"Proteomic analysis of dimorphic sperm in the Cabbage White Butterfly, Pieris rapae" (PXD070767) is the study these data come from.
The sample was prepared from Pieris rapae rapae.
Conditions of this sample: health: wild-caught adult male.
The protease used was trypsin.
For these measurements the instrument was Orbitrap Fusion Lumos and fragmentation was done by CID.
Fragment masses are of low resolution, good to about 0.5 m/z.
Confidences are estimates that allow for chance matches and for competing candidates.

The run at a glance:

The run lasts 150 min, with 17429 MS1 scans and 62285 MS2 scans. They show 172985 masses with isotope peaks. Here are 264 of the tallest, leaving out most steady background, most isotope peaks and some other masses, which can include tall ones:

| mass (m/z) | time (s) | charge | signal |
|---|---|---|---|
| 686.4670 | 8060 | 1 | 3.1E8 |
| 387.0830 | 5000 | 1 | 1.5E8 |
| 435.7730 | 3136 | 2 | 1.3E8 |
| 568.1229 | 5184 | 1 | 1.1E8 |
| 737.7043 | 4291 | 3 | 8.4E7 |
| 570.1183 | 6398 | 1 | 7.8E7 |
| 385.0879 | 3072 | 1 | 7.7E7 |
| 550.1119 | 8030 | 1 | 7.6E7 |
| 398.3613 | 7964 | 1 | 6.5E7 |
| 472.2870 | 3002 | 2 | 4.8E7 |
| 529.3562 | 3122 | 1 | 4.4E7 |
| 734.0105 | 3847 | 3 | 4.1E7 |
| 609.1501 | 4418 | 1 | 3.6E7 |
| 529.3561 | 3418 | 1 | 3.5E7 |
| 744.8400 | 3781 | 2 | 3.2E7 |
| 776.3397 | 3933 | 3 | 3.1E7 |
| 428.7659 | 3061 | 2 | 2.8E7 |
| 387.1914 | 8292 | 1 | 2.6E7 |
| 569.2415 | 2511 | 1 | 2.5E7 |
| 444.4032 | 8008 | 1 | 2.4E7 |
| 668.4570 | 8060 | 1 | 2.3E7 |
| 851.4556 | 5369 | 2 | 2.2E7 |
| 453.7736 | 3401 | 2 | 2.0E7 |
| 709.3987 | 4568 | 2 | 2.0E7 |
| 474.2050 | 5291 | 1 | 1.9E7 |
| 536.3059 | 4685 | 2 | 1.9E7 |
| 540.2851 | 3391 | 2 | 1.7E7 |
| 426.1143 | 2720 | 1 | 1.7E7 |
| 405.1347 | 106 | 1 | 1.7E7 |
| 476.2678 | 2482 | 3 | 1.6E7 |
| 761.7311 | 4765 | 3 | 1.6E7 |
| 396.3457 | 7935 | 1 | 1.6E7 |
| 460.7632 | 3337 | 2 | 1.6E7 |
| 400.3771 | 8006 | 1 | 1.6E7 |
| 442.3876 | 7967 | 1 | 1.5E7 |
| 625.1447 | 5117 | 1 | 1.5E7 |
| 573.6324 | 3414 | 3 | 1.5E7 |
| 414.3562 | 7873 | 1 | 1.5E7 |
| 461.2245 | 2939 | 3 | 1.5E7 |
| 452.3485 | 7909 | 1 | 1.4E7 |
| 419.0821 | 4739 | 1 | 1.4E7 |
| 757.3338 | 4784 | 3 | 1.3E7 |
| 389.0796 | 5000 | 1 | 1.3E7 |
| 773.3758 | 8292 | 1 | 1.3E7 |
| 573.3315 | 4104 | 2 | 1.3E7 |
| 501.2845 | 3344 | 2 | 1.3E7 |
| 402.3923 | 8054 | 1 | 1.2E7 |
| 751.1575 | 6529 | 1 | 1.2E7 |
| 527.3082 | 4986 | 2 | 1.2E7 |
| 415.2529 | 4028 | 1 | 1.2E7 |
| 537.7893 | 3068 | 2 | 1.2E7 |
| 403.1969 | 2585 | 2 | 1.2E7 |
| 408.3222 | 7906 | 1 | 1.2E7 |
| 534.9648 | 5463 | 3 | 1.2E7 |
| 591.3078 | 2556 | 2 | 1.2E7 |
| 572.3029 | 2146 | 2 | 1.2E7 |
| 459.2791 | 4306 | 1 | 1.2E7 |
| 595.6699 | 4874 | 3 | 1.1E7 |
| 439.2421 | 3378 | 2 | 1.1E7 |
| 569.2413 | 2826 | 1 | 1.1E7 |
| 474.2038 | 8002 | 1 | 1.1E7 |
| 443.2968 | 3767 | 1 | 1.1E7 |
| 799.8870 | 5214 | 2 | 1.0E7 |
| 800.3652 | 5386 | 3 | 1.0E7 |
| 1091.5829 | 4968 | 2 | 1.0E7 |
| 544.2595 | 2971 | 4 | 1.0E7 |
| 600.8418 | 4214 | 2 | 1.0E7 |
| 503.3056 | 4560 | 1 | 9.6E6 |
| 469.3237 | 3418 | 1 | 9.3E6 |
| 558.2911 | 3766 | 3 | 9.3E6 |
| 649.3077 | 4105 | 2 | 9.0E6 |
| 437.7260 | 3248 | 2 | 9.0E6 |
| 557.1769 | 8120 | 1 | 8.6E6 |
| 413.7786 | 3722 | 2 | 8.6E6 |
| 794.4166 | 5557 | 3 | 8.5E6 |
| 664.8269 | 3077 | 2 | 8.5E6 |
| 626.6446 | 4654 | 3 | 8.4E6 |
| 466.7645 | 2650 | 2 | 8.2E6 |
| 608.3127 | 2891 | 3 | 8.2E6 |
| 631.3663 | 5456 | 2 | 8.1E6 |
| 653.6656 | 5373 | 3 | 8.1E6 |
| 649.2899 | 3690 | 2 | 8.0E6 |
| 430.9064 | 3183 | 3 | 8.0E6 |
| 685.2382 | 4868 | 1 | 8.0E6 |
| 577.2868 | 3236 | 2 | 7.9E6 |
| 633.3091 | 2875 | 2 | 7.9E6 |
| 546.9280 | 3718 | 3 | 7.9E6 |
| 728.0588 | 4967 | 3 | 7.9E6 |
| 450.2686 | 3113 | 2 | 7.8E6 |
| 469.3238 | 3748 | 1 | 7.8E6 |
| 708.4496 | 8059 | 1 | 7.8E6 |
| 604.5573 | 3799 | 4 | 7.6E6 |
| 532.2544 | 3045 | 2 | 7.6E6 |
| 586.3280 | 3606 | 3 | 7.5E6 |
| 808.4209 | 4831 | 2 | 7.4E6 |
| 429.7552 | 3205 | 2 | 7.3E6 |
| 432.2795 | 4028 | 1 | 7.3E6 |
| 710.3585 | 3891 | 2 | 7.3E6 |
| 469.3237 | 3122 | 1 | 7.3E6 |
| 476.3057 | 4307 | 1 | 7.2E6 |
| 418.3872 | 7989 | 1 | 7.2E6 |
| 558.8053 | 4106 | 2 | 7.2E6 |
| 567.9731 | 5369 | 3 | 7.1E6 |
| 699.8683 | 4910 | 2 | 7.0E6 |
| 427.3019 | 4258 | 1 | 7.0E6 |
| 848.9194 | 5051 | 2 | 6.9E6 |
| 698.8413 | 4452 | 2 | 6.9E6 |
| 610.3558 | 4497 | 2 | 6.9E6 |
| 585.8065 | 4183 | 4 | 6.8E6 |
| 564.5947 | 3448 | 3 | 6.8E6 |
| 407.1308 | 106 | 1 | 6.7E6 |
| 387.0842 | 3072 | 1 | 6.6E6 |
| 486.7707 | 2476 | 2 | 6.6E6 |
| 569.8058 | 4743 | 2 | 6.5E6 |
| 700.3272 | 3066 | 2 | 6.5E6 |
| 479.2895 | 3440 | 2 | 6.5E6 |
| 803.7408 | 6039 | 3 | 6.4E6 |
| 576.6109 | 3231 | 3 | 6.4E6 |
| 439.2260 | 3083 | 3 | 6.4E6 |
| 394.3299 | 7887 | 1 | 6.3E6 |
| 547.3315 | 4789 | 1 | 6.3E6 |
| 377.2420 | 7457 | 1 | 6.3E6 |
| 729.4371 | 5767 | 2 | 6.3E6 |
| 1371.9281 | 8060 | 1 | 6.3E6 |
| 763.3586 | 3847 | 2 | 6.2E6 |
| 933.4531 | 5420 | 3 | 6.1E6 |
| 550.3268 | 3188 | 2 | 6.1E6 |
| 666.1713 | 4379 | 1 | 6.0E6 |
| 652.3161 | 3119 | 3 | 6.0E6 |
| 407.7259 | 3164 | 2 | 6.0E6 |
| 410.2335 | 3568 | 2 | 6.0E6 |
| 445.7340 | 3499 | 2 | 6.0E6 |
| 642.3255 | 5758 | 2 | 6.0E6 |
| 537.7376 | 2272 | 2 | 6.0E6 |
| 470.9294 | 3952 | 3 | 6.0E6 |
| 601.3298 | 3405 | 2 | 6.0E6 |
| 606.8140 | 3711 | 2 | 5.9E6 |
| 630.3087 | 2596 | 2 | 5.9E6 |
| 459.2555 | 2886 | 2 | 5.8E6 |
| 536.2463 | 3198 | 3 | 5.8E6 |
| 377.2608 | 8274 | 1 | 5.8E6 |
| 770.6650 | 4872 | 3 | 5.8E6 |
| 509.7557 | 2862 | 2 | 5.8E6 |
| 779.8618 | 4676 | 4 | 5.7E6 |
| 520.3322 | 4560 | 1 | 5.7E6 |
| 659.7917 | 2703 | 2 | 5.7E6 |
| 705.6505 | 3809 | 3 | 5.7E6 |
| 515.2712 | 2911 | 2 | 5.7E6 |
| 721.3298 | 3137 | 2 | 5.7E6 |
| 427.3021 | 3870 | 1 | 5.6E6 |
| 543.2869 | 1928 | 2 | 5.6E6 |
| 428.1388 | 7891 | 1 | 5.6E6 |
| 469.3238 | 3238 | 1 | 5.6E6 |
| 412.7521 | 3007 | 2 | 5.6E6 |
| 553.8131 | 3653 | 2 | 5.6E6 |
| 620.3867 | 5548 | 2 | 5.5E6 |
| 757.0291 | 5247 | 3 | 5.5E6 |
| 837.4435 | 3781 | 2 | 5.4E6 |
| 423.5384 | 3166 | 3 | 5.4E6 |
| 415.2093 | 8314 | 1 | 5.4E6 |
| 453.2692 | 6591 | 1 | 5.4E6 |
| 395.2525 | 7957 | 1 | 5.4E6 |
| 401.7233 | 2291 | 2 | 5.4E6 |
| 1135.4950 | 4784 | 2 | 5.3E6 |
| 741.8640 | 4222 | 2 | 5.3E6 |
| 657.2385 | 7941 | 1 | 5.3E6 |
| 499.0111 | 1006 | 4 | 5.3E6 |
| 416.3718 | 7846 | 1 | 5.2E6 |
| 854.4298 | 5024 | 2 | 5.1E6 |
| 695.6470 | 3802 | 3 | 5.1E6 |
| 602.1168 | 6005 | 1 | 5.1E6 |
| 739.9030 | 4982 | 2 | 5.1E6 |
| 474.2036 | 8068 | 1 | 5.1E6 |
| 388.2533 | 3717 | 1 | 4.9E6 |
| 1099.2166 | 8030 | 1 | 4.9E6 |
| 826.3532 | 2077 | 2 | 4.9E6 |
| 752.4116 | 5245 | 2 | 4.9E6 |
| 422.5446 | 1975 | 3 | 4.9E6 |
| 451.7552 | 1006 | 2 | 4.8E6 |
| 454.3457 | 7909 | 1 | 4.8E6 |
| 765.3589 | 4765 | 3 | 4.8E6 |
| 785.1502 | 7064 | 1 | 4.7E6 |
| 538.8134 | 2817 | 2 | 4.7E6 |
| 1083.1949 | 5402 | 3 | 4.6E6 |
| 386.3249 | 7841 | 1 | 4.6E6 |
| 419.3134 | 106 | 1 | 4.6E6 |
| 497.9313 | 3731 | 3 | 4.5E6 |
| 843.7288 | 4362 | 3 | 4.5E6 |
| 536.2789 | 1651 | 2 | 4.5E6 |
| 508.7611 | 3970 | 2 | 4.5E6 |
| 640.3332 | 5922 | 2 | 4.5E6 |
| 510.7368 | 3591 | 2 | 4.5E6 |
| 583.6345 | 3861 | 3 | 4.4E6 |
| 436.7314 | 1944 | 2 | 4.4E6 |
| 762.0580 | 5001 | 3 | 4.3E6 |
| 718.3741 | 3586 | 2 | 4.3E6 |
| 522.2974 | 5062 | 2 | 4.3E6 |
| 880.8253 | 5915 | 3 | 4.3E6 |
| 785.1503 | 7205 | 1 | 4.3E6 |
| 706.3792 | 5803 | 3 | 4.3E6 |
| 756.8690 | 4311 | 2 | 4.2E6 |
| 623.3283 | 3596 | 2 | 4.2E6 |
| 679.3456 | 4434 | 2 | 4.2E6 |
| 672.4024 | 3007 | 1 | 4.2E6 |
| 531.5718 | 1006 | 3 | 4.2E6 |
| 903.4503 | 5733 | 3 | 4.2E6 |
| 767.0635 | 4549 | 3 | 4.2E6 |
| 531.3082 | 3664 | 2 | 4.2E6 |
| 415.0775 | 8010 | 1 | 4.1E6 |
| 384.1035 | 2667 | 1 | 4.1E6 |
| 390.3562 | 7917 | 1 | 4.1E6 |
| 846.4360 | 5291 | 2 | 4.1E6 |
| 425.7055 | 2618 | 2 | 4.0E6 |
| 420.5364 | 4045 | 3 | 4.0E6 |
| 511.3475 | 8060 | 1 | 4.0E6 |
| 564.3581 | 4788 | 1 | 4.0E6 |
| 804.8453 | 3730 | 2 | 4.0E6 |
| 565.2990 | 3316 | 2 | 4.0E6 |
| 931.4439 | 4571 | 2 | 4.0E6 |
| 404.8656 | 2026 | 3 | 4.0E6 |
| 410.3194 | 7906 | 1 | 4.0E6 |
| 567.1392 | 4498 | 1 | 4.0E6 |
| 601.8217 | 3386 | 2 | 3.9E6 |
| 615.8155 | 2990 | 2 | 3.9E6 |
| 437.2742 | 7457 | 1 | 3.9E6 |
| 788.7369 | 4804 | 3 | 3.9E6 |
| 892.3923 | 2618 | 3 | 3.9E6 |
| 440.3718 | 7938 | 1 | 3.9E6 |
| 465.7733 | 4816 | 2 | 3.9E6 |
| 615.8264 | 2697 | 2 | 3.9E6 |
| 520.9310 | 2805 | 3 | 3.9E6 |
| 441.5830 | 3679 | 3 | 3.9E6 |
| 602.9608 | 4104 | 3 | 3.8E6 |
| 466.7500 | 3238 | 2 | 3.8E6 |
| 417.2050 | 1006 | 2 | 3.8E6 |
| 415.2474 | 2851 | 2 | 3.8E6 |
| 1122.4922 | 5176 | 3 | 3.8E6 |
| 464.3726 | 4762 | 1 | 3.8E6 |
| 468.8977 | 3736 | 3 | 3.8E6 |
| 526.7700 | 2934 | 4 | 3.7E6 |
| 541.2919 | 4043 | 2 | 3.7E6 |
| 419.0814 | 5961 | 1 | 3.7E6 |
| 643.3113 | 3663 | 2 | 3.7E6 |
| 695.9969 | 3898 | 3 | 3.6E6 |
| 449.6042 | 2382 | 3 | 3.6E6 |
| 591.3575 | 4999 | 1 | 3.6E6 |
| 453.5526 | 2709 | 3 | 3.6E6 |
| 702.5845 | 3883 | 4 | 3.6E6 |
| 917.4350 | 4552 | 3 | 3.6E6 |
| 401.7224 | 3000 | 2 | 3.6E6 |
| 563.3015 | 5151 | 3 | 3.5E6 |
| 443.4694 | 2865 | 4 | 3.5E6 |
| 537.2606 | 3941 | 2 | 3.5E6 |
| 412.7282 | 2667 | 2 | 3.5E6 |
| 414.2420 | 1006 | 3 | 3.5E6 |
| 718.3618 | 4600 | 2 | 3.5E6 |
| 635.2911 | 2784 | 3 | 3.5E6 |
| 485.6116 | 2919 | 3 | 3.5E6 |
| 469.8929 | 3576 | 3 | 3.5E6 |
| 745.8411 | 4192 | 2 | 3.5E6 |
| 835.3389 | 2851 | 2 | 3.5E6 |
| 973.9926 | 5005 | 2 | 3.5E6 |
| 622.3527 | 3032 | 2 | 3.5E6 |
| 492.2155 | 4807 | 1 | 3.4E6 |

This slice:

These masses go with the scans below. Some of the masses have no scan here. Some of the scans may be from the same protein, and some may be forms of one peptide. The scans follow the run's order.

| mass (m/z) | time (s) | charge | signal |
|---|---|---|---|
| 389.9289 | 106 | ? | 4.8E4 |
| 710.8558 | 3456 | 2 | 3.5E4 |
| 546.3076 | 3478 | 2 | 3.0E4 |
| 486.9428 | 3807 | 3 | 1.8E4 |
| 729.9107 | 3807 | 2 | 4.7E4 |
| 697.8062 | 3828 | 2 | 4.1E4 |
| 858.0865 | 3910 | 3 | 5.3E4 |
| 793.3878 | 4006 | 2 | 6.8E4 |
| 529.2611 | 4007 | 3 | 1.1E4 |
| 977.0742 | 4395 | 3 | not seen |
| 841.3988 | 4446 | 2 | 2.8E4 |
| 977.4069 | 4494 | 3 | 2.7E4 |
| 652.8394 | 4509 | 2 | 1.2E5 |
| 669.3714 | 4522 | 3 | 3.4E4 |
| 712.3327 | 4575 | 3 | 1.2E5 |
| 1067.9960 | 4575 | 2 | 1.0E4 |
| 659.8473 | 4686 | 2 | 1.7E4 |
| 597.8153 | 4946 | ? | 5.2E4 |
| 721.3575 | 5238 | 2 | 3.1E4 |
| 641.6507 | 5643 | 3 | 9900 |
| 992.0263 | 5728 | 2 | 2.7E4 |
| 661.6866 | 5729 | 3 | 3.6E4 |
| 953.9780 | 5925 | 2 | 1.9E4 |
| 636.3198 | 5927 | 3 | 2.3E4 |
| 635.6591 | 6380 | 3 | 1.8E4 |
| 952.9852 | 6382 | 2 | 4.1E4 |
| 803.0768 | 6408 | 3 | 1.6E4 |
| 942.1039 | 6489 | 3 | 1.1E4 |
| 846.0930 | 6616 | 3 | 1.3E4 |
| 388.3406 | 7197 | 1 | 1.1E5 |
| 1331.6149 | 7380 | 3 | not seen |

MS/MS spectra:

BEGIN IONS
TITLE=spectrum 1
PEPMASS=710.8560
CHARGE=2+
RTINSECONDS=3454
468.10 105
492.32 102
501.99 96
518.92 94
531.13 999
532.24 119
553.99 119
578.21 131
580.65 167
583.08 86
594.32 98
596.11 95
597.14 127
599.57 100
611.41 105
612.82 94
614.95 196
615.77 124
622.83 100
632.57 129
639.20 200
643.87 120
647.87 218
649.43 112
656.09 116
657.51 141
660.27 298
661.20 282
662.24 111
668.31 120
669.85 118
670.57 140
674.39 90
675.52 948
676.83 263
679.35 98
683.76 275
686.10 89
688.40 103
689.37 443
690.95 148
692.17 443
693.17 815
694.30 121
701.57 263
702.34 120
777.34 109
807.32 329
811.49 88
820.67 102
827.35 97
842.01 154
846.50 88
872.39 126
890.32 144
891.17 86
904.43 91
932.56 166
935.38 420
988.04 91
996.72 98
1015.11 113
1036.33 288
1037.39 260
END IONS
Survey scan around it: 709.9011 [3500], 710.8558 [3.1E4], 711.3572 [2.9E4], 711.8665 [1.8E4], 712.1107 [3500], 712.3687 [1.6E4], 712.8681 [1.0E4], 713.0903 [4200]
Peptide matches:
1. ELAATQFEPTSAR	99%
Source protein: Aminopeptidase (PIBRA_LOCUS13778, A0A9P0TUC6, Pieris brassicae)
Fragment assignments: {"y_5": 531.13, "y_6": 660.27, "y_7": 807.32, "y_8": 935.38, "y_9": 1036.33, "b_8": 890.32, "b_5-H2O or y_8++": 468.10, "y_5 isotope": 532.24, "b_8 isotope": 891.17}

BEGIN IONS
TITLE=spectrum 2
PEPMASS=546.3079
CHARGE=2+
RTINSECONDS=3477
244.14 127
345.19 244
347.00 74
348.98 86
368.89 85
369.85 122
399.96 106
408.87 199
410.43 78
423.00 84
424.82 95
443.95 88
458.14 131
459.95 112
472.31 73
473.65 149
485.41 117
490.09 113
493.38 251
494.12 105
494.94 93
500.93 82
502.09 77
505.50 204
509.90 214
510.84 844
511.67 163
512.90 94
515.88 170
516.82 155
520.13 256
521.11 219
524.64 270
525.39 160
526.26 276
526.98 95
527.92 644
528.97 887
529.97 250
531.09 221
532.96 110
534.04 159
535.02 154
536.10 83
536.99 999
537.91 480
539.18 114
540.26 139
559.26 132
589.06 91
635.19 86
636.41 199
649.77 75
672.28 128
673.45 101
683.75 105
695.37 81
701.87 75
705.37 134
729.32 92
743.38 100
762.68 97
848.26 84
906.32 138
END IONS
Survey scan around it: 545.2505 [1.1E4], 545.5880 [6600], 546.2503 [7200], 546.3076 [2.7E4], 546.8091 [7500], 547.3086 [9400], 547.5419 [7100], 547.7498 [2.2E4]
Peptide matches:
1. ANYALTITPK	99%
Source protein: Aminopeptidase (PIBRA_LOCUS13778, A0A9P0TUC6, Pieris brassicae)
Fragment assignments: {"y_2": 244.14, "y_3": 345.19, "y_4": 458.14, "y_5": 559.26, "y_6": 672.28, "y_7": 743.38, "y_9++": 510.84, "b_3": 348.98, "b_7-H2O": 729.32, "p-H2O++": 536.99}

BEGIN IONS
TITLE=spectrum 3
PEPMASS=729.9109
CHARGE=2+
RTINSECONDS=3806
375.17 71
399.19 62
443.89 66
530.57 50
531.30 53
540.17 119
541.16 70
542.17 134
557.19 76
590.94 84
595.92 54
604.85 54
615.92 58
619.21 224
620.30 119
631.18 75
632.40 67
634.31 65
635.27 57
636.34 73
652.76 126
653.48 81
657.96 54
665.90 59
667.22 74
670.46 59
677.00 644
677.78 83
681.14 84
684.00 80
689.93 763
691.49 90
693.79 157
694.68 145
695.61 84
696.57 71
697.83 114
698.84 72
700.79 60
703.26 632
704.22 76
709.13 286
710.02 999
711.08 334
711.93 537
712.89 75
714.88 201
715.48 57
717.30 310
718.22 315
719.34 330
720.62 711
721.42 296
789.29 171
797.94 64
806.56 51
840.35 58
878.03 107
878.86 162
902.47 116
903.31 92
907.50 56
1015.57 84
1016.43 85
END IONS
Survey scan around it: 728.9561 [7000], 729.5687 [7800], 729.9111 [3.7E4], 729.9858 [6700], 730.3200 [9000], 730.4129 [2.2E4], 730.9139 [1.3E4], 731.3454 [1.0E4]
Peptide matches:
1. QTDVIIVAGTVTNK	90%
Source protein: Probable NADH dehydrogenase [ubiquinone] iron-sulfur protein 7, mitochondrial (PIBRA_LOCUS7959, A0A9P0TK65, Pieris brassicae)
Fragment assignments: {"y_6": 619.21, "y_7": 689.93, "y_8": 789.29, "y_9": 902.47, "y_10": 1015.57, "y_13++": 665.90, "b_5": 557.19, "b_6": 670.46, "b_8": 840.35, "b_5-NH3": 540.17, "p-H2O++": 720.62, "y_6 isotope": 620.30}

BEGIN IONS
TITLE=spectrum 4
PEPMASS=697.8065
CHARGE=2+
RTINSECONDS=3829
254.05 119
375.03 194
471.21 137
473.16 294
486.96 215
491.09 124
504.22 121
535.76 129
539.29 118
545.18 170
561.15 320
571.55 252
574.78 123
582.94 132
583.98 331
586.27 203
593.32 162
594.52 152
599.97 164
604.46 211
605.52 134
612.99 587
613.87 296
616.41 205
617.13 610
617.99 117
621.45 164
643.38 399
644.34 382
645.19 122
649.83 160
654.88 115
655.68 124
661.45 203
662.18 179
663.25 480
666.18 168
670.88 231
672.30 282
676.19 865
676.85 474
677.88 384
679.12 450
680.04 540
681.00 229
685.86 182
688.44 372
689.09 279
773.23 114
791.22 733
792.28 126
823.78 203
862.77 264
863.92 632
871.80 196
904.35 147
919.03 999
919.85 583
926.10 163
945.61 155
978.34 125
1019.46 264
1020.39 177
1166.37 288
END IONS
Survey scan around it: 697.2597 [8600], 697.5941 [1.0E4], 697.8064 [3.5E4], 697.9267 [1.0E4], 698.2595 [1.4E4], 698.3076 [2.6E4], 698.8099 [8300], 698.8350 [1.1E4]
Peptide matches:
1. EVFDLDDGEAER	99%
Source protein: Heat shock protein 83 (PMACD_LOCUS12766, A0A821W8T4, Pieris macdunnoughi)
Fragment assignments: {"y_3": 375.03, "y_4": 504.22, "y_5": 561.15, "y_6": 676.19, "y_7": 791.22, "y_8": 904.35, "y_9": 1019.46, "y_10": 1166.37, "y_10++": 583.98, "b_4": 491.09, "y_7-H2O": 773.23, "b_4-H2O": 473.16, "b_5-H2O": 586.27, "p-H2O++": 688.44, "y_7 isotope": 792.28}

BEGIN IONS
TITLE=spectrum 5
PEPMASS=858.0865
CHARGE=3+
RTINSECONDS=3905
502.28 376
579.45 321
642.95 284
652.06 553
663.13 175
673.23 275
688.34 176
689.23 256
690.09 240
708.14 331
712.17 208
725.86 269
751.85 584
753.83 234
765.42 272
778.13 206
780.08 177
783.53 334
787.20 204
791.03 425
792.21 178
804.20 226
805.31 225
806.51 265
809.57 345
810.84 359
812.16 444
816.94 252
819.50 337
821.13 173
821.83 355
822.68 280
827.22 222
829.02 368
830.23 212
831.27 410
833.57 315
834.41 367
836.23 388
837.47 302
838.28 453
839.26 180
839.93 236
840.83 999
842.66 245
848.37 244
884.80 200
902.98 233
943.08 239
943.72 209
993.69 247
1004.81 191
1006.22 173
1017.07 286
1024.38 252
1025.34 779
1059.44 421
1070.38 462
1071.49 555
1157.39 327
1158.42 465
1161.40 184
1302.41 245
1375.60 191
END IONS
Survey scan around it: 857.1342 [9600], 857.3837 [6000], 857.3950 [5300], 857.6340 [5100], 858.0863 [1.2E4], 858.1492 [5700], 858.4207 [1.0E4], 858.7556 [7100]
Peptide matches:
1. TDAEAVTREEEAISPDGLSVAQQR	90%
Source protein: Heat shock protein 83 (PMACD_LOCUS12766, A0A821W8T4, Pieris macdunnoughi)
Fragment assignments: {"y_4": 502.28, "y_6": 688.34, "y_10": 1070.38, "y_11": 1157.39, "y_11++": 579.45, "y_18++": 993.69, "b_12": 1302.41, "b_12++": 652.06, "b_13++": 708.14, "b_14++": 751.85, "b_21++": 1071.49, "b_8-NH3": 827.22, "y_17++ or b_18++": 943.08}

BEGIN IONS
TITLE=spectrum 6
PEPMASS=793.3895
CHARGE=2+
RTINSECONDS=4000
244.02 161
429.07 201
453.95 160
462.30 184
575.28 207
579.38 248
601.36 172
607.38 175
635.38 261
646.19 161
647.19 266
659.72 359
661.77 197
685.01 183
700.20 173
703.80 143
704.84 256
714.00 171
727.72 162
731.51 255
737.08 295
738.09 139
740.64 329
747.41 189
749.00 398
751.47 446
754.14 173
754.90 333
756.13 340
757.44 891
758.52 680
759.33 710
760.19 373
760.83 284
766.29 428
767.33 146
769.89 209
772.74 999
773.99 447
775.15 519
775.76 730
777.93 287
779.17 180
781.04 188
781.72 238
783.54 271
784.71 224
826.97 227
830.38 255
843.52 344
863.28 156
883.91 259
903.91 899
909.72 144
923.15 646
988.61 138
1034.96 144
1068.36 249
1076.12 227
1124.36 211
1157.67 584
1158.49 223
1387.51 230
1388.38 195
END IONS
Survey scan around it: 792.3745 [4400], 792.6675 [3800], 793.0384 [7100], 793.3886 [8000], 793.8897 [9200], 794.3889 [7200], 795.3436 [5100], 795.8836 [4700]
Peptide matches:
1. VVDDPDDALALDTAR	99%
Source protein: a variant or close relative of Heat shock protein 83 (PMACD_LOCUS12766, A0A821W8T4, Pieris macdunnoughi)
Fragment assignments: {"y_4": 462.30, "y_5": 575.28, "y_6": 646.19, "y_7": 759.33, "y_8": 830.38, "y_11": 1157.67, "y_11++": 579.38, "y_13": 1387.51, "b_4": 429.07, "b_7": 756.13, "b_11": 1124.36, "y_7 isotope": 760.19, "y_11 isotope": 1158.49, "y_13 isotope": 1388.38}

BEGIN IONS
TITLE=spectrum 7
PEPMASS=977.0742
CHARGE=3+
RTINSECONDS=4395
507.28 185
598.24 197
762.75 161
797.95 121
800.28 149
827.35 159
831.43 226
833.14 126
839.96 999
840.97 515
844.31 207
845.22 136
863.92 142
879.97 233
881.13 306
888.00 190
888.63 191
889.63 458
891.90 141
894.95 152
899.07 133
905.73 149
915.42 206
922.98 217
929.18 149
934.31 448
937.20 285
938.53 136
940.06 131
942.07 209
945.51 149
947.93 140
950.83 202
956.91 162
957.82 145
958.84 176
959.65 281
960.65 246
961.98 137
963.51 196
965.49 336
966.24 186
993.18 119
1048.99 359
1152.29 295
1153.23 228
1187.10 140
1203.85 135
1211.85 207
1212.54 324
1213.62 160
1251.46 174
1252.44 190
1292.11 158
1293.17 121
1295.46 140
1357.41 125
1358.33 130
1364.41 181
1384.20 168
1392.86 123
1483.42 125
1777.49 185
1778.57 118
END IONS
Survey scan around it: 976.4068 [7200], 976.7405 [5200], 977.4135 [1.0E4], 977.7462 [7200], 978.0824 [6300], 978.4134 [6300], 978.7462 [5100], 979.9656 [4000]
Peptide matches:
1. IDC[Carbamidomethyl]NGC[Carbamidomethyl]LC[Carbamidomethyl]QESNNLVC[Carbamidomethyl]EENLC[Carbamidomethyl]LSK	90%
Source protein: Pacifastin domain-containing protein (PMACD_LOCUS7788, A0A821SNR5, Pieris macdunnoughi)
Fragment assignments: {"y_4": 507.28, "y_9": 1152.29, "y_10": 1251.46, "y_11": 1364.41, "y_17++": 1048.99, "b_7": 833.14, "b_8": 993.18, "b_14++": 839.96, "b_15++": 889.63, "b_20++": 1211.85, "b_21++": 1292.11, "y_9 isotope": 1153.23}

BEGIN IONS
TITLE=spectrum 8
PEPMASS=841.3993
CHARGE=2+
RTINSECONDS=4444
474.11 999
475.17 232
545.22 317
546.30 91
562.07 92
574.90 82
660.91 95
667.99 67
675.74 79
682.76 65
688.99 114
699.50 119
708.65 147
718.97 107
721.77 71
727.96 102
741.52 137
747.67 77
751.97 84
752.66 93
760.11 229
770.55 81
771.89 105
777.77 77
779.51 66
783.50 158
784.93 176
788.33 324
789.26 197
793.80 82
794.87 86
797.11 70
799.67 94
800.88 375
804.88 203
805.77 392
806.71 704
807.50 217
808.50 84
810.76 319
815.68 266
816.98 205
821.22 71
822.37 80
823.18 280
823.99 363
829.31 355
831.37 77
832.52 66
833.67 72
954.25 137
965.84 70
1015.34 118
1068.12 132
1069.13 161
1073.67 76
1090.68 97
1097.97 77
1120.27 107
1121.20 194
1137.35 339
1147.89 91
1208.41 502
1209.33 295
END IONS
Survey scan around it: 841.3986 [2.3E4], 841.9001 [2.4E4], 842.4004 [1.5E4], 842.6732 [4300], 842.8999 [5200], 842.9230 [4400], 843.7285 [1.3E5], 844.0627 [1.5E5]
Peptide matches:
1. SDFVIC[Carbamidomethyl]C[Carbamidomethyl]AALAPETK	85%
Source protein: Glyoxylate reductase/hydroxypyruvate reductase (PIBRA_LOCUS6599, A0A9P0TK73, Pieris brassicae)
Fragment assignments: {"y_4": 474.11, "y_5": 545.22, "y_10": 1120.27, "b_5": 562.07, "b_10": 1137.35, "b_11": 1208.41, "y_4 isotope": 475.17, "y_5 isotope": 546.30, "b_11 isotope": 1209.33}

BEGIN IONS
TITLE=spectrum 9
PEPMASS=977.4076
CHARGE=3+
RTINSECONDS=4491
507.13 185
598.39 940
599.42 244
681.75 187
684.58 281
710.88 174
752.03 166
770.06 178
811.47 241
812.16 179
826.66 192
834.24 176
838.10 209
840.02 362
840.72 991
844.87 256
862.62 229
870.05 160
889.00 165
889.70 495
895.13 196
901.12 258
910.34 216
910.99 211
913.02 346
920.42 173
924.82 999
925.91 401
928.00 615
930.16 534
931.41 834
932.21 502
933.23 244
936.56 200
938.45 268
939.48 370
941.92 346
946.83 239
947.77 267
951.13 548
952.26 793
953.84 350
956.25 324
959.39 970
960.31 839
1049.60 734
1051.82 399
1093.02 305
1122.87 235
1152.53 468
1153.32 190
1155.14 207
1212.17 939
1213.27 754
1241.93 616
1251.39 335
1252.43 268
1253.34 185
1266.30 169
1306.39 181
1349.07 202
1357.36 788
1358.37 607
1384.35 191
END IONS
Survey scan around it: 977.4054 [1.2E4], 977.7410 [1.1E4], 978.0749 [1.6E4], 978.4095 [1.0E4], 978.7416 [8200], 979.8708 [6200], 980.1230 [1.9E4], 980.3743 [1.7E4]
Peptide matches:
1. IDC[Carbamidomethyl]N[Deamidated]GC[Carbamidomethyl]LC[Carbamidomethyl]QESNNLVC[Carbamidomethyl]EENLC[Carbamidomethyl]LSK	30%
2. IDC[Carbamidomethyl]NGC[Carbamidomethyl]LC[Carbamidomethyl]QESN[Deamidated]NLVC[Carbamidomethyl]EENLC[Carbamidomethyl]LSK	10%
3. IDC[Carbamidomethyl]NGC[Carbamidomethyl]LC[Carbamidomethyl]QESNN[Deamidated]LVC[Carbamidomethyl]EENLC[Carbamidomethyl]LSK	10%
Localization is not certain.
Source protein: Pacifastin domain-containing protein (PMACD_LOCUS7788, A0A821SNR5, Pieris macdunnoughi), if the peptide is right
Fragment assignments (best match): {"y_4": 507.13, "y_9": 1152.53, "b_7": 834.24, "b_15++": 889.70, "b_22++": 1349.07, "y_14++ or b_14++": 840.72, "b_10 or y_10": 1251.39}

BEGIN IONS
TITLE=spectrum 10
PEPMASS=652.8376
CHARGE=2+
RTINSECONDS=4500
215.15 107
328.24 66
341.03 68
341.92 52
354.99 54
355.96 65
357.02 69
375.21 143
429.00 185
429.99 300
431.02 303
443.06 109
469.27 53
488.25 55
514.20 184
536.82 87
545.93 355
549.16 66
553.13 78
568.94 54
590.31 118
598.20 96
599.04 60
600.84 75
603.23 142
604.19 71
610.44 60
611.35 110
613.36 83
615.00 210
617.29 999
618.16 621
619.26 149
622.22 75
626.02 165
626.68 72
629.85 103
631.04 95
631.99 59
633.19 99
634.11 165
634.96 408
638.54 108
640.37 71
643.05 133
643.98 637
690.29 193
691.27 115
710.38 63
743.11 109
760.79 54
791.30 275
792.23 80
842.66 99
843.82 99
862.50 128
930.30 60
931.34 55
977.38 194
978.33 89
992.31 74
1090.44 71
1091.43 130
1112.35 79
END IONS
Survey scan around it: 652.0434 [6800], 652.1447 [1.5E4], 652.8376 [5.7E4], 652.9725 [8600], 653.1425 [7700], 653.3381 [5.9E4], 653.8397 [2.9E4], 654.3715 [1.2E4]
Peptide matches:
1. DVLDATSDLSIR	99%
Source protein: Heat shock protein 83 (PMACD_LOCUS12766, A0A821W8T4, Pieris macdunnoughi)
Fragment assignments: {"y_3": 375.21, "y_4": 488.25, "y_5": 603.23, "y_6": 690.29, "y_7": 791.30, "y_8": 862.50, "y_9": 977.38, "y_10": 1090.44, "y_10++": 545.93, "b_2": 215.15, "b_4": 443.06, "b_5": 514.20, "b_9": 930.30, "y_10-H2O++": 536.82, "b_11-H2O": 1112.35, "p-H2O++": 643.98, "y_5 isotope": 604.19, "y_7 isotope": 792.23, "y_9 isotope": 978.33}

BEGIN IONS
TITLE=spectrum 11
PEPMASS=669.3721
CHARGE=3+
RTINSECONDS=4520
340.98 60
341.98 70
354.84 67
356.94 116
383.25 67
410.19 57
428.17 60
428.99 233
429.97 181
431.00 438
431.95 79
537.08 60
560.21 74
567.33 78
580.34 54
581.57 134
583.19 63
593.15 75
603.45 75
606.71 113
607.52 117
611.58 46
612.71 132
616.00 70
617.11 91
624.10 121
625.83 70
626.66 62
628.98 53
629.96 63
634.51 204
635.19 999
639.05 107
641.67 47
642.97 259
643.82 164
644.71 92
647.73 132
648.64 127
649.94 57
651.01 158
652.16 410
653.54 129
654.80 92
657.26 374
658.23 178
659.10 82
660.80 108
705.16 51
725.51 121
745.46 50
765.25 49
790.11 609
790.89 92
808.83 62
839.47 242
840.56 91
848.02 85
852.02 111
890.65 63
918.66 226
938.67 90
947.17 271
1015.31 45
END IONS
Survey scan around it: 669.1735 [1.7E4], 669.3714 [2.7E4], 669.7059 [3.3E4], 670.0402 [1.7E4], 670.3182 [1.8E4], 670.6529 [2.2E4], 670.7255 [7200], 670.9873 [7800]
Peptide matches:
1. IGGTVEDTQLVQGLVIAHR	99%
Source protein: a variant or close relative of T-complex protein 1 subunit delta (PIBRA_LOCUS13395, A0A9P0XKK0, Pieris brassicae)
Fragment assignments: {"y_6++": 354.84, "y_13++": 725.51, "y_14++": 790.11, "y_17++": 918.66, "y_18++": 947.17, "b_5": 428.17, "b_13++": 649.94, "b_17++": 848.02, "b_5-H2O": 410.19}

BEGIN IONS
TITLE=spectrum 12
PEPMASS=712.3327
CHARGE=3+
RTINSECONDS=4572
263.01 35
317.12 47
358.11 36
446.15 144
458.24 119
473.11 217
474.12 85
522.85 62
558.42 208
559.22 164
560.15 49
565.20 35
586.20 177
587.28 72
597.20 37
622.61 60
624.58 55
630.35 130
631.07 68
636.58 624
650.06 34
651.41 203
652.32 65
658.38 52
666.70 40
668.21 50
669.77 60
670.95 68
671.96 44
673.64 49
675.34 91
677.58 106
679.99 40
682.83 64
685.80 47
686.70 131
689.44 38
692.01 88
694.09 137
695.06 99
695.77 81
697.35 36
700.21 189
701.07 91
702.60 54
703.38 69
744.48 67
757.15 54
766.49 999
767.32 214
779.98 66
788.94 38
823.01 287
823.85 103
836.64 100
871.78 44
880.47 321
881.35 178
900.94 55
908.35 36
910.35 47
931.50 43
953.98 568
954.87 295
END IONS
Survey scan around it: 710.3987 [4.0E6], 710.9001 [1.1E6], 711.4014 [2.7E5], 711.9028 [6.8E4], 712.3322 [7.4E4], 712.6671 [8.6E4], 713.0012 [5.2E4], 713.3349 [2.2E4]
Peptide matches:
1. EVFDLDDGEAEREALEAAR	99%
Source protein: Heat shock protein 83 (PMACD_LOCUS12766, A0A821W8T4, Pieris macdunnoughi)
Fragment assignments: {"y_3": 317.12, "y_4": 446.15, "y_6": 630.35, "y_8++": 458.24, "y_9++": 522.85, "y_10++": 558.42, "y_12++": 651.41, "y_14++": 766.49, "y_15++": 823.01, "y_16++": 880.47, "y_17++": 953.98, "y_17+++": 636.58, "b_14++": 788.94, "b_3-H2O": 358.11, "b_5-H2O": 586.20, "b_4-H2O or y_13+++": 473.11, "b_5-H2O isotope": 587.28}

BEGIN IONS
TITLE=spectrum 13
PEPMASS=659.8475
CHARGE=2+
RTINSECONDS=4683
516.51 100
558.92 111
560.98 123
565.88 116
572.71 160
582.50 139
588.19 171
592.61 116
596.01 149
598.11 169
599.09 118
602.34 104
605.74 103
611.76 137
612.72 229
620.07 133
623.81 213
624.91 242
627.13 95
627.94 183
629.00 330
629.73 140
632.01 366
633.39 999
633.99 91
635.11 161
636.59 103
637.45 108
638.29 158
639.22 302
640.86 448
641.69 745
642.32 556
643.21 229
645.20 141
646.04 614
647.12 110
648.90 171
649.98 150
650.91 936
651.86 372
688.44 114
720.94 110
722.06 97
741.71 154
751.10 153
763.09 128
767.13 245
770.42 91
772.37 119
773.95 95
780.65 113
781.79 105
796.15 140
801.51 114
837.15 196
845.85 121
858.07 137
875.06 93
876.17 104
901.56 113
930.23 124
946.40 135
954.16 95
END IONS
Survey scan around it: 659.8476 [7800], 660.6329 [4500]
Peptide matches:
1. AFGIESDILEPK	90%
Source protein: Sarcosine dehydrogenase, mitochondrial (PIBRA_LOCUS3525, A0A9P0X8N7, Pieris brassicae)
Fragment assignments: {"y_7": 801.51, "b_9": 946.40, "p-H2O++": 650.91}

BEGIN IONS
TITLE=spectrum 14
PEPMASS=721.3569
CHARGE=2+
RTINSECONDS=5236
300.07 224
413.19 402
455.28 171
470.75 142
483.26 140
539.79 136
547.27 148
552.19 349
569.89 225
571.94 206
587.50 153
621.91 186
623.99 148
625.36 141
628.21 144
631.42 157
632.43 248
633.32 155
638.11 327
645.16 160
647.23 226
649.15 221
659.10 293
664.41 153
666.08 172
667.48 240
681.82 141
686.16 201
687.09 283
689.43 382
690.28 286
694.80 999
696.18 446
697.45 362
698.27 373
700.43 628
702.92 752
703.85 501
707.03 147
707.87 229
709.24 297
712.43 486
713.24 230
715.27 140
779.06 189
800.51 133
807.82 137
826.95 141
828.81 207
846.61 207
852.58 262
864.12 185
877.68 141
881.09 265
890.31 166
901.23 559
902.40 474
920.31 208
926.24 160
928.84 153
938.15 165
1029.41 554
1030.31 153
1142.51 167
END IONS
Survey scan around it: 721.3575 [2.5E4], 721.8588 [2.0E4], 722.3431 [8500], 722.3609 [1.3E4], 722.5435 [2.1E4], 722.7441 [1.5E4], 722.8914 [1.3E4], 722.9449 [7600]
Peptide matches:
1. ADIIQWYYDVR	99%
Source protein: BPTI/Kunitz inhibitor domain-containing protein (PMACD_LOCUS288, A0A821L3W9, Pieris macdunnoughi)
Fragment assignments: {"y_4": 552.19, "y_5": 715.27, "y_6": 901.23, "y_7": 1029.41, "y_8": 1142.51, "y_8++": 571.94, "b_3": 300.07, "b_4": 413.19, "b_7": 890.31, "b_6-H2O": 709.24, "p-H2O++": 712.43, "y_7 isotope": 1030.31}

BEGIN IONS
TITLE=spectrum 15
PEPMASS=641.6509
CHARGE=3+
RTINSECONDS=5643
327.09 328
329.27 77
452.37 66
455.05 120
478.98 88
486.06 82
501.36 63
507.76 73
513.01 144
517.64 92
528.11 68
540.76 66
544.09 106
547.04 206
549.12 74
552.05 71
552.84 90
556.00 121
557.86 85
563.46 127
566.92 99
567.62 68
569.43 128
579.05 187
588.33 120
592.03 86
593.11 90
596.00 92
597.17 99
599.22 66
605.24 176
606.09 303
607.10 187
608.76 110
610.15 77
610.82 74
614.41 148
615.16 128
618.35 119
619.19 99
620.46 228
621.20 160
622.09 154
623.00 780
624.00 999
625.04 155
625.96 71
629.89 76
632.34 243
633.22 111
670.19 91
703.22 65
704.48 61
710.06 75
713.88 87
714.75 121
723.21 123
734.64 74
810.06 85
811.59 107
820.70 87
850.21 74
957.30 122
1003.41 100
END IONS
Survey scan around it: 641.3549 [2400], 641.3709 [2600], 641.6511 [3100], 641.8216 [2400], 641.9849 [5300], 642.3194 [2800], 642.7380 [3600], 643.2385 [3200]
Peptide matches:
1. SPVALVATAFGWTGNM[Oxidation]ER	90%
Source protein: Heat shock protein 83 (PMACD_LOCUS12766, A0A821W8T4, Pieris macdunnoughi)
Fragment assignments: {"y_6": 723.21, "y_10++": 593.11, "b_10": 957.30, "b_11++": 507.76, "a_4": 327.09}

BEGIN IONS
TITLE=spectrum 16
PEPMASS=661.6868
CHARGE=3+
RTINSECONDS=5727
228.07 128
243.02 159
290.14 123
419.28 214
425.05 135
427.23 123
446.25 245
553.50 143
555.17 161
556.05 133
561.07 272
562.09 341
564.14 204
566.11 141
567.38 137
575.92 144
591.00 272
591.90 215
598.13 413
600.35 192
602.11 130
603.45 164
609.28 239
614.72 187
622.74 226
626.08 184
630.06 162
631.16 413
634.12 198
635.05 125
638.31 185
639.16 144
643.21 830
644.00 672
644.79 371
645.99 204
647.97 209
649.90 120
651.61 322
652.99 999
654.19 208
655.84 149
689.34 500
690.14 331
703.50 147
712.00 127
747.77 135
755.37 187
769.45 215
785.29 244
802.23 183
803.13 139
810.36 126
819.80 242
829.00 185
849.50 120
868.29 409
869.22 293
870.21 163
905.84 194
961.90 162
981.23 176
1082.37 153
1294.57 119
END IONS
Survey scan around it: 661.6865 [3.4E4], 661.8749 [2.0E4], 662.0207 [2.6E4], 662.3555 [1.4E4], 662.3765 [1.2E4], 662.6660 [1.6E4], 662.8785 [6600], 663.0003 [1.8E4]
Peptide matches:
1. GGIVDQNALIEALQN[Deamidated]GTIR	98%
Source protein: Glyoxylate reductase/hydroxypyruvate reductase (PIBRA_LOCUS6599, A0A9P0TK73, Pieris brassicae)
Fragment assignments: {"y_4": 446.25, "y_5": 561.07, "y_6": 689.34, "y_7": 802.23, "y_11++": 614.72, "y_15++": 829.00, "b_3": 228.07, "b_8": 755.37, "b_9": 868.29, "b_13": 1294.57, "b_13++": 647.97, "b_14++": 712.00, "b_15++": 769.45, "y_7-NH3": 785.29, "p-H2O+++": 655.84, "b_9 isotope": 869.22}

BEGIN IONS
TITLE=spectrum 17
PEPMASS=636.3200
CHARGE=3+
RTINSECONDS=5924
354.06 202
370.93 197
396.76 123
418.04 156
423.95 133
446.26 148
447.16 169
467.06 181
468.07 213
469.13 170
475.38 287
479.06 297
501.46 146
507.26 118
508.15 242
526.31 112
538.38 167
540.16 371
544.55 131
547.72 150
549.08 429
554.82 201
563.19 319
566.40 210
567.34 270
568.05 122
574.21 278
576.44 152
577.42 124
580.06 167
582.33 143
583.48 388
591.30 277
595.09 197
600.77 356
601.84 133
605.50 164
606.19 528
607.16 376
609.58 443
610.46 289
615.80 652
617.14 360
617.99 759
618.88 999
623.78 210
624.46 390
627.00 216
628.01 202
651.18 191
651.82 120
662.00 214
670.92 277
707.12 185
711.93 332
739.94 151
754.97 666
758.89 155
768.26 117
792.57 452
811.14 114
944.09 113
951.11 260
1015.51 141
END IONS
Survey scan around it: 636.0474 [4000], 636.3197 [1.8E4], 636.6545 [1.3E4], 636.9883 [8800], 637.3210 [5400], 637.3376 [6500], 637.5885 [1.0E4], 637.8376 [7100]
Peptide matches:
1. SPVALVATAFGWTGNMER	90%
Source protein: Heat shock protein 83 (PMACD_LOCUS12766, A0A821W8T4, Pieris macdunnoughi)
Fragment assignments: {"y_5": 606.19, "y_6": 707.12, "b_6": 567.34, "b_12++": 600.77, "y_4 or y_9++": 549.08, "y_12++ or b_14-H2O++": 670.92}

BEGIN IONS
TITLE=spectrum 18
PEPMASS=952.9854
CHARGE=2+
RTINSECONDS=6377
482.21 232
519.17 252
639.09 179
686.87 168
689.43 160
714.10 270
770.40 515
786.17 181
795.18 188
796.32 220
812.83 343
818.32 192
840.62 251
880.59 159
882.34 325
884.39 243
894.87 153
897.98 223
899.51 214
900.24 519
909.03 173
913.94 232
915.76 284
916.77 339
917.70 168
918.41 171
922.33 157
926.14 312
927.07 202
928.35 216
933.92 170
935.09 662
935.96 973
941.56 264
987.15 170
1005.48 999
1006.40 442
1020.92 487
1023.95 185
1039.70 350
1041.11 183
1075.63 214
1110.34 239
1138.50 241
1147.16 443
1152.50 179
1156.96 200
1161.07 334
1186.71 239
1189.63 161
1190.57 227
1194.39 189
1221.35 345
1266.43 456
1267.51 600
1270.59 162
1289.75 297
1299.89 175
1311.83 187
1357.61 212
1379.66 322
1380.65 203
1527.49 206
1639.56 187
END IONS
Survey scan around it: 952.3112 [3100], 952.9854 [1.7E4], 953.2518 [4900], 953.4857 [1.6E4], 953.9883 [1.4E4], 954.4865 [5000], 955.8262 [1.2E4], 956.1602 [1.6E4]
Peptide matches:
1. YSQFINFPIYLWASR	90%
Source protein: Heat shock protein 83 (PMACD_LOCUS12766, A0A821W8T4, Pieris macdunnoughi)
Fragment assignments: {"y_4": 519.17, "y_8": 1005.48, "y_9": 1152.50, "y_10": 1266.43, "y_11": 1379.66, "b_5": 639.09, "b_7": 900.24, "b_9": 1110.34, "b_7-H2O": 882.34, "y_8 isotope": 1006.40, "y_11 isotope": 1380.65}

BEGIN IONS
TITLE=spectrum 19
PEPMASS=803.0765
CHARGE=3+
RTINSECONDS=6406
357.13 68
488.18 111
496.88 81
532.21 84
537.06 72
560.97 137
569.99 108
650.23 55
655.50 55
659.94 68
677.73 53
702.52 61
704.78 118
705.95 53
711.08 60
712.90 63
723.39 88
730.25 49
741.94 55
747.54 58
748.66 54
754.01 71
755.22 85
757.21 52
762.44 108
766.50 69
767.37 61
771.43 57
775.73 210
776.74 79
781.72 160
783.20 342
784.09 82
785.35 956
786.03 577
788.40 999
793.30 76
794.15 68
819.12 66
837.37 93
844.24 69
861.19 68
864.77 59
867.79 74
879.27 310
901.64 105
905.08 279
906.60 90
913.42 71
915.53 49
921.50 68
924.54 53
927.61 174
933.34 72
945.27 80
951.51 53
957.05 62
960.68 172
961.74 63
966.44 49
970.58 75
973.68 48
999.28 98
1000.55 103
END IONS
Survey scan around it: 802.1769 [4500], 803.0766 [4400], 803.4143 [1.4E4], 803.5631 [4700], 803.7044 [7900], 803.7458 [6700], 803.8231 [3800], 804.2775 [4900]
Peptide matches:
1. C[Carbamidomethyl]TLIPGDGVGPELVYSVQEVFK	90%
Source protein: Isocitrate dehydrogenase [NAD] subunit, mitochondrial (PMACD_LOCUS3993, A0A821PR64, Pieris macdunnoughi)
Fragment assignments: {"y_5": 650.23, "y_18++": 960.68, "b_4": 488.18, "b_7": 757.21, "b_9": 913.42, "b_10": 970.58, "b_14++": 704.78, "b_17++": 879.27, "y_14-H2O++": 788.40, "b_3-H2O": 357.13, "b_19-H2O++ or y_8": 999.28}

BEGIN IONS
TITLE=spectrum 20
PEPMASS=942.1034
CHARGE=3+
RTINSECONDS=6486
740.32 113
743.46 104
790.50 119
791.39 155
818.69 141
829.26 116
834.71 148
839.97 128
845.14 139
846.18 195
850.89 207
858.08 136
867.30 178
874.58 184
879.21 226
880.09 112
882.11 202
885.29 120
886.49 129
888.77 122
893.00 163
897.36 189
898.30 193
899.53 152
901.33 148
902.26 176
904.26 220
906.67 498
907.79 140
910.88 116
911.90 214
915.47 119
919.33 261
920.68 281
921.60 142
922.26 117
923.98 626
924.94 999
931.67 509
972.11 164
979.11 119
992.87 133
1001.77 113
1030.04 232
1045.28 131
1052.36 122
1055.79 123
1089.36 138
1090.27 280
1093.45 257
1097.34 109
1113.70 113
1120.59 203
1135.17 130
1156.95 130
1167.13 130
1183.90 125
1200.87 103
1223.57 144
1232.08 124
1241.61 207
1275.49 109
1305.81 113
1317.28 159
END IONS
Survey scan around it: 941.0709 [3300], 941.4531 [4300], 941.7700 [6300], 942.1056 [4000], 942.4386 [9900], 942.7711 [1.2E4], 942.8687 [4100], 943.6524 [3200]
Peptide matches:
1. SGNQETNDMIGQFGVGFYSAFLVADR with an M+1 precursor	55%
Source protein: Heat shock protein 83 (PMACD_LOCUS12766, A0A821W8T4, Pieris macdunnoughi), if the peptide is right
Fragment assignments: {"y_7": 791.39, "y_17++": 923.98, "b_8": 846.18, "b_12": 1275.49, "b_14++": 740.32, "b_23++": 1232.08}

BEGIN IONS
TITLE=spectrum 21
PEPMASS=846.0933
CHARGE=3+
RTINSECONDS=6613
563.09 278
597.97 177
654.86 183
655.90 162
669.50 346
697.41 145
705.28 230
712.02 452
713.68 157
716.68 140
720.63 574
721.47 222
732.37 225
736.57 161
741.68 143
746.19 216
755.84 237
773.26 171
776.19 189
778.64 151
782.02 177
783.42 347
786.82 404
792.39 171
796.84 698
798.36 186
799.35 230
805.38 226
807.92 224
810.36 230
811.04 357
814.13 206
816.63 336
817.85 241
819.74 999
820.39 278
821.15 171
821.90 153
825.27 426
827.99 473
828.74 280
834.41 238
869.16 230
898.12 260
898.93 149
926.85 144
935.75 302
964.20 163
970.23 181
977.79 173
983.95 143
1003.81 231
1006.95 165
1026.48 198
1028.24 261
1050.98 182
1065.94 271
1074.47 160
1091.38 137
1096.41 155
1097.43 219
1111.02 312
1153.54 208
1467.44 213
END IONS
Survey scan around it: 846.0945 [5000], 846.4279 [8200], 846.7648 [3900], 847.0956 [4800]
Peptide matches:
1. AVADTILDVQAPSWYDDILQFR	90%
Source protein: Dynein heavy chain tail domain-containing protein (PIBRA_LOCUS553, A0A9P0WW16, Pieris brassicae)
Fragment assignments: {"y_4": 563.09, "y_11++": 720.63, "y_12++": 755.84, "y_13++": 819.74, "y_14++": 869.16, "y_15++": 926.85, "b_8": 799.35, "b_9": 898.12, "b_10": 1026.48, "b_11": 1097.43, "b_12++": 597.97, "b_14": 1467.44, "y_6-H2O": 773.26, "b_9 isotope": 898.93}

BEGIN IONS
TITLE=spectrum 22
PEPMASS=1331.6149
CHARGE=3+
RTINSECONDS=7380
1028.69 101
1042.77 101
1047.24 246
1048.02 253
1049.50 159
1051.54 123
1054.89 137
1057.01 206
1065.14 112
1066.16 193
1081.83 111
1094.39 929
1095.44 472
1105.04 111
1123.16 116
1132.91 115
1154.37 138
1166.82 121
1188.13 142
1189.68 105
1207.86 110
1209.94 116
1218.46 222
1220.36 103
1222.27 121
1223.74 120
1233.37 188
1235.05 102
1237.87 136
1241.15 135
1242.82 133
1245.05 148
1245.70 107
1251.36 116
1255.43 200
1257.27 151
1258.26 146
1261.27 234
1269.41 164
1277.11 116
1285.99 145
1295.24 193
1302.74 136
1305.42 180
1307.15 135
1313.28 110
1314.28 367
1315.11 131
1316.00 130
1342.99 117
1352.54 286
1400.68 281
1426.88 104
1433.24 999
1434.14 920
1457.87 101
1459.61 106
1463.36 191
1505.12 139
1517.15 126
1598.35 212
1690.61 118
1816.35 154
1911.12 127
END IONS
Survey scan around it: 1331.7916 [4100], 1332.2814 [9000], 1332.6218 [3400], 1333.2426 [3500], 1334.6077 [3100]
Peptide matches: no reliable match

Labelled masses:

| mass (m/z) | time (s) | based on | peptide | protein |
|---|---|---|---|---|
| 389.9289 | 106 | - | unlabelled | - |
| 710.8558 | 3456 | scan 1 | ELAATQFEPTSAR | Aminopeptidase (A0A9P0TUC6) |
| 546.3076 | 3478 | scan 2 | ANYALTITPK | Aminopeptidase (A0A9P0TUC6) |
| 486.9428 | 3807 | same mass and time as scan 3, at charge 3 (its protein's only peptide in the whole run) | QTDVIIVAGTVTNK | Probable NADH dehydrogenase [ubiquinone] iron-sulfur protein 7, mitochondrial (A0A9P0TK65) (rests on one peptide) |
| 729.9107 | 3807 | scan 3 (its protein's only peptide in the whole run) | QTDVIIVAGTVTNK | Probable NADH dehydrogenase [ubiquinone] iron-sulfur protein 7, mitochondrial (A0A9P0TK65) (rests on one peptide) |
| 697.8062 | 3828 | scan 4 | EVFDLDDGEAER | Heat shock protein 83 (A0A821W8T4) |
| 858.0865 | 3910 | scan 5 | TDAEAVTREEEAISPDGLSVAQQR | Heat shock protein 83 (A0A821W8T4) |
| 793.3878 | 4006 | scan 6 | VVDDPDDALALDTAR | a variant or close relative of Heat shock protein 83 (A0A821W8T4) |
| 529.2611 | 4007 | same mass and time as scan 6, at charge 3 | VVDDPDDALALDTAR | a variant or close relative of Heat shock protein 83 (A0A821W8T4) |
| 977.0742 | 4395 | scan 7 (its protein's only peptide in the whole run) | IDC[Carbamidomethyl]NGC[Carbamidomethyl]LC[Carbamidomethyl]QESNNLVC[Carbamidomethyl]EENLC[Carbamidomethyl]LSK | Pacifastin domain-containing protein (A0A821SNR5) (rests on one peptide) |
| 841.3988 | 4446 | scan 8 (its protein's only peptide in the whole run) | SDFVIC[Carbamidomethyl]C[Carbamidomethyl]AALAPETK | Glyoxylate reductase/hydroxypyruvate reductase (A0A9P0TK73) (rests on one peptide) |
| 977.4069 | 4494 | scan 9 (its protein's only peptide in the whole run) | IDC[Carbamidomethyl]N[Deamidated]GC[Carbamidomethyl]LC[Carbamidomethyl]QESNNLVC[Carbamidomethyl]EENLC[Carbamidomethyl]LSK (only a guess) | Pacifastin domain-containing protein (A0A821SNR5), if the peptide is right (rests on one peptide) |
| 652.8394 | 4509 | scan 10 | DVLDATSDLSIR | Heat shock protein 83 (A0A821W8T4) |
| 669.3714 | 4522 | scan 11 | IGGTVEDTQLVQGLVIAHR | a variant or close relative of T-complex protein 1 subunit delta (A0A9P0XKK0) |
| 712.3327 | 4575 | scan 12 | EVFDLDDGEAEREALEAAR | Heat shock protein 83 (A0A821W8T4) |
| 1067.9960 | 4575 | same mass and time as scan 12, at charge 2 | EVFDLDDGEAEREALEAAR | Heat shock protein 83 (A0A821W8T4) |
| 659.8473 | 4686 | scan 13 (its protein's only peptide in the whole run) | AFGIESDILEPK | Sarcosine dehydrogenase, mitochondrial (A0A9P0X8N7) (rests on one peptide) |
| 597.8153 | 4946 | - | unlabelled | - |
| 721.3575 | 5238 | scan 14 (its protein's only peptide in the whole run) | ADIIQWYYDVR | BPTI/Kunitz inhibitor domain-containing protein (A0A821L3W9) (rests on one peptide) |
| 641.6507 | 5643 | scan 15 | SPVALVATAFGWTGNM[Oxidation]ER | Heat shock protein 83 (A0A821W8T4) |
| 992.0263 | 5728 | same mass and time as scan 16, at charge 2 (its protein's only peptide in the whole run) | GGIVDQNALIEALQN[Deamidated]GTIR | Glyoxylate reductase/hydroxypyruvate reductase (A0A9P0TK73) (rests on one peptide) |
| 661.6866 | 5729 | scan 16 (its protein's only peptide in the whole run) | GGIVDQNALIEALQN[Deamidated]GTIR | Glyoxylate reductase/hydroxypyruvate reductase (A0A9P0TK73) (rests on one peptide) |
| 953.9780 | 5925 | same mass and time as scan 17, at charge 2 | SPVALVATAFGWTGNMER | Heat shock protein 83 (A0A821W8T4) |
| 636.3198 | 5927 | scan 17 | SPVALVATAFGWTGNMER | Heat shock protein 83 (A0A821W8T4) |
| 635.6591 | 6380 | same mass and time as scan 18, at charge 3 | YSQFINFPIYLWASR | Heat shock protein 83 (A0A821W8T4) |
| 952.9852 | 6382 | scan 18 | YSQFINFPIYLWASR | Heat shock protein 83 (A0A821W8T4) |
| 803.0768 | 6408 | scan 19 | C[Carbamidomethyl]TLIPGDGVGPELVYSVQEVFK | Isocitrate dehydrogenase [NAD] subunit, mitochondrial (A0A821PR64) |
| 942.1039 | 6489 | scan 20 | SGNQETNDMIGQFGVGFYSAFLVADR with an M+1 precursor (uncertain) | Heat shock protein 83 (A0A821W8T4), if the peptide is right |
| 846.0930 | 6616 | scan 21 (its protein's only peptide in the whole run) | AVADTILDVQAPSWYDDILQFR | Dynein heavy chain tail domain-containing protein (A0A9P0WW16) (rests on one peptide) |
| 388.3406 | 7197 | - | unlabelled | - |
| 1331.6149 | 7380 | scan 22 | unlabelled | - |

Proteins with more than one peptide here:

- Scans 1 and 2: 2 peptides of Aminopeptidase (PIBRA_LOCUS13778, A0A9P0TUC6, Pieris brassicae). These scans cover residues 269-281 and 378-387 of its 1055 residues.
- Scans 4, 5, 6, 10, 12, 15, 17 and 18: 7 peptides of Heat shock protein 83 (PMACD_LOCUS12766, A0A821W8T4, Pieris macdunnoughi) or of its close relatives. Scan 20 may belong here too.
- Scans 8 and 16: 2 peptides of Glyoxylate reductase/hydroxypyruvate reductase (PIBRA_LOCUS6599, A0A9P0TK73, Pieris brassicae). These scans cover residues 207-221 and 244-262 of its 325 residues.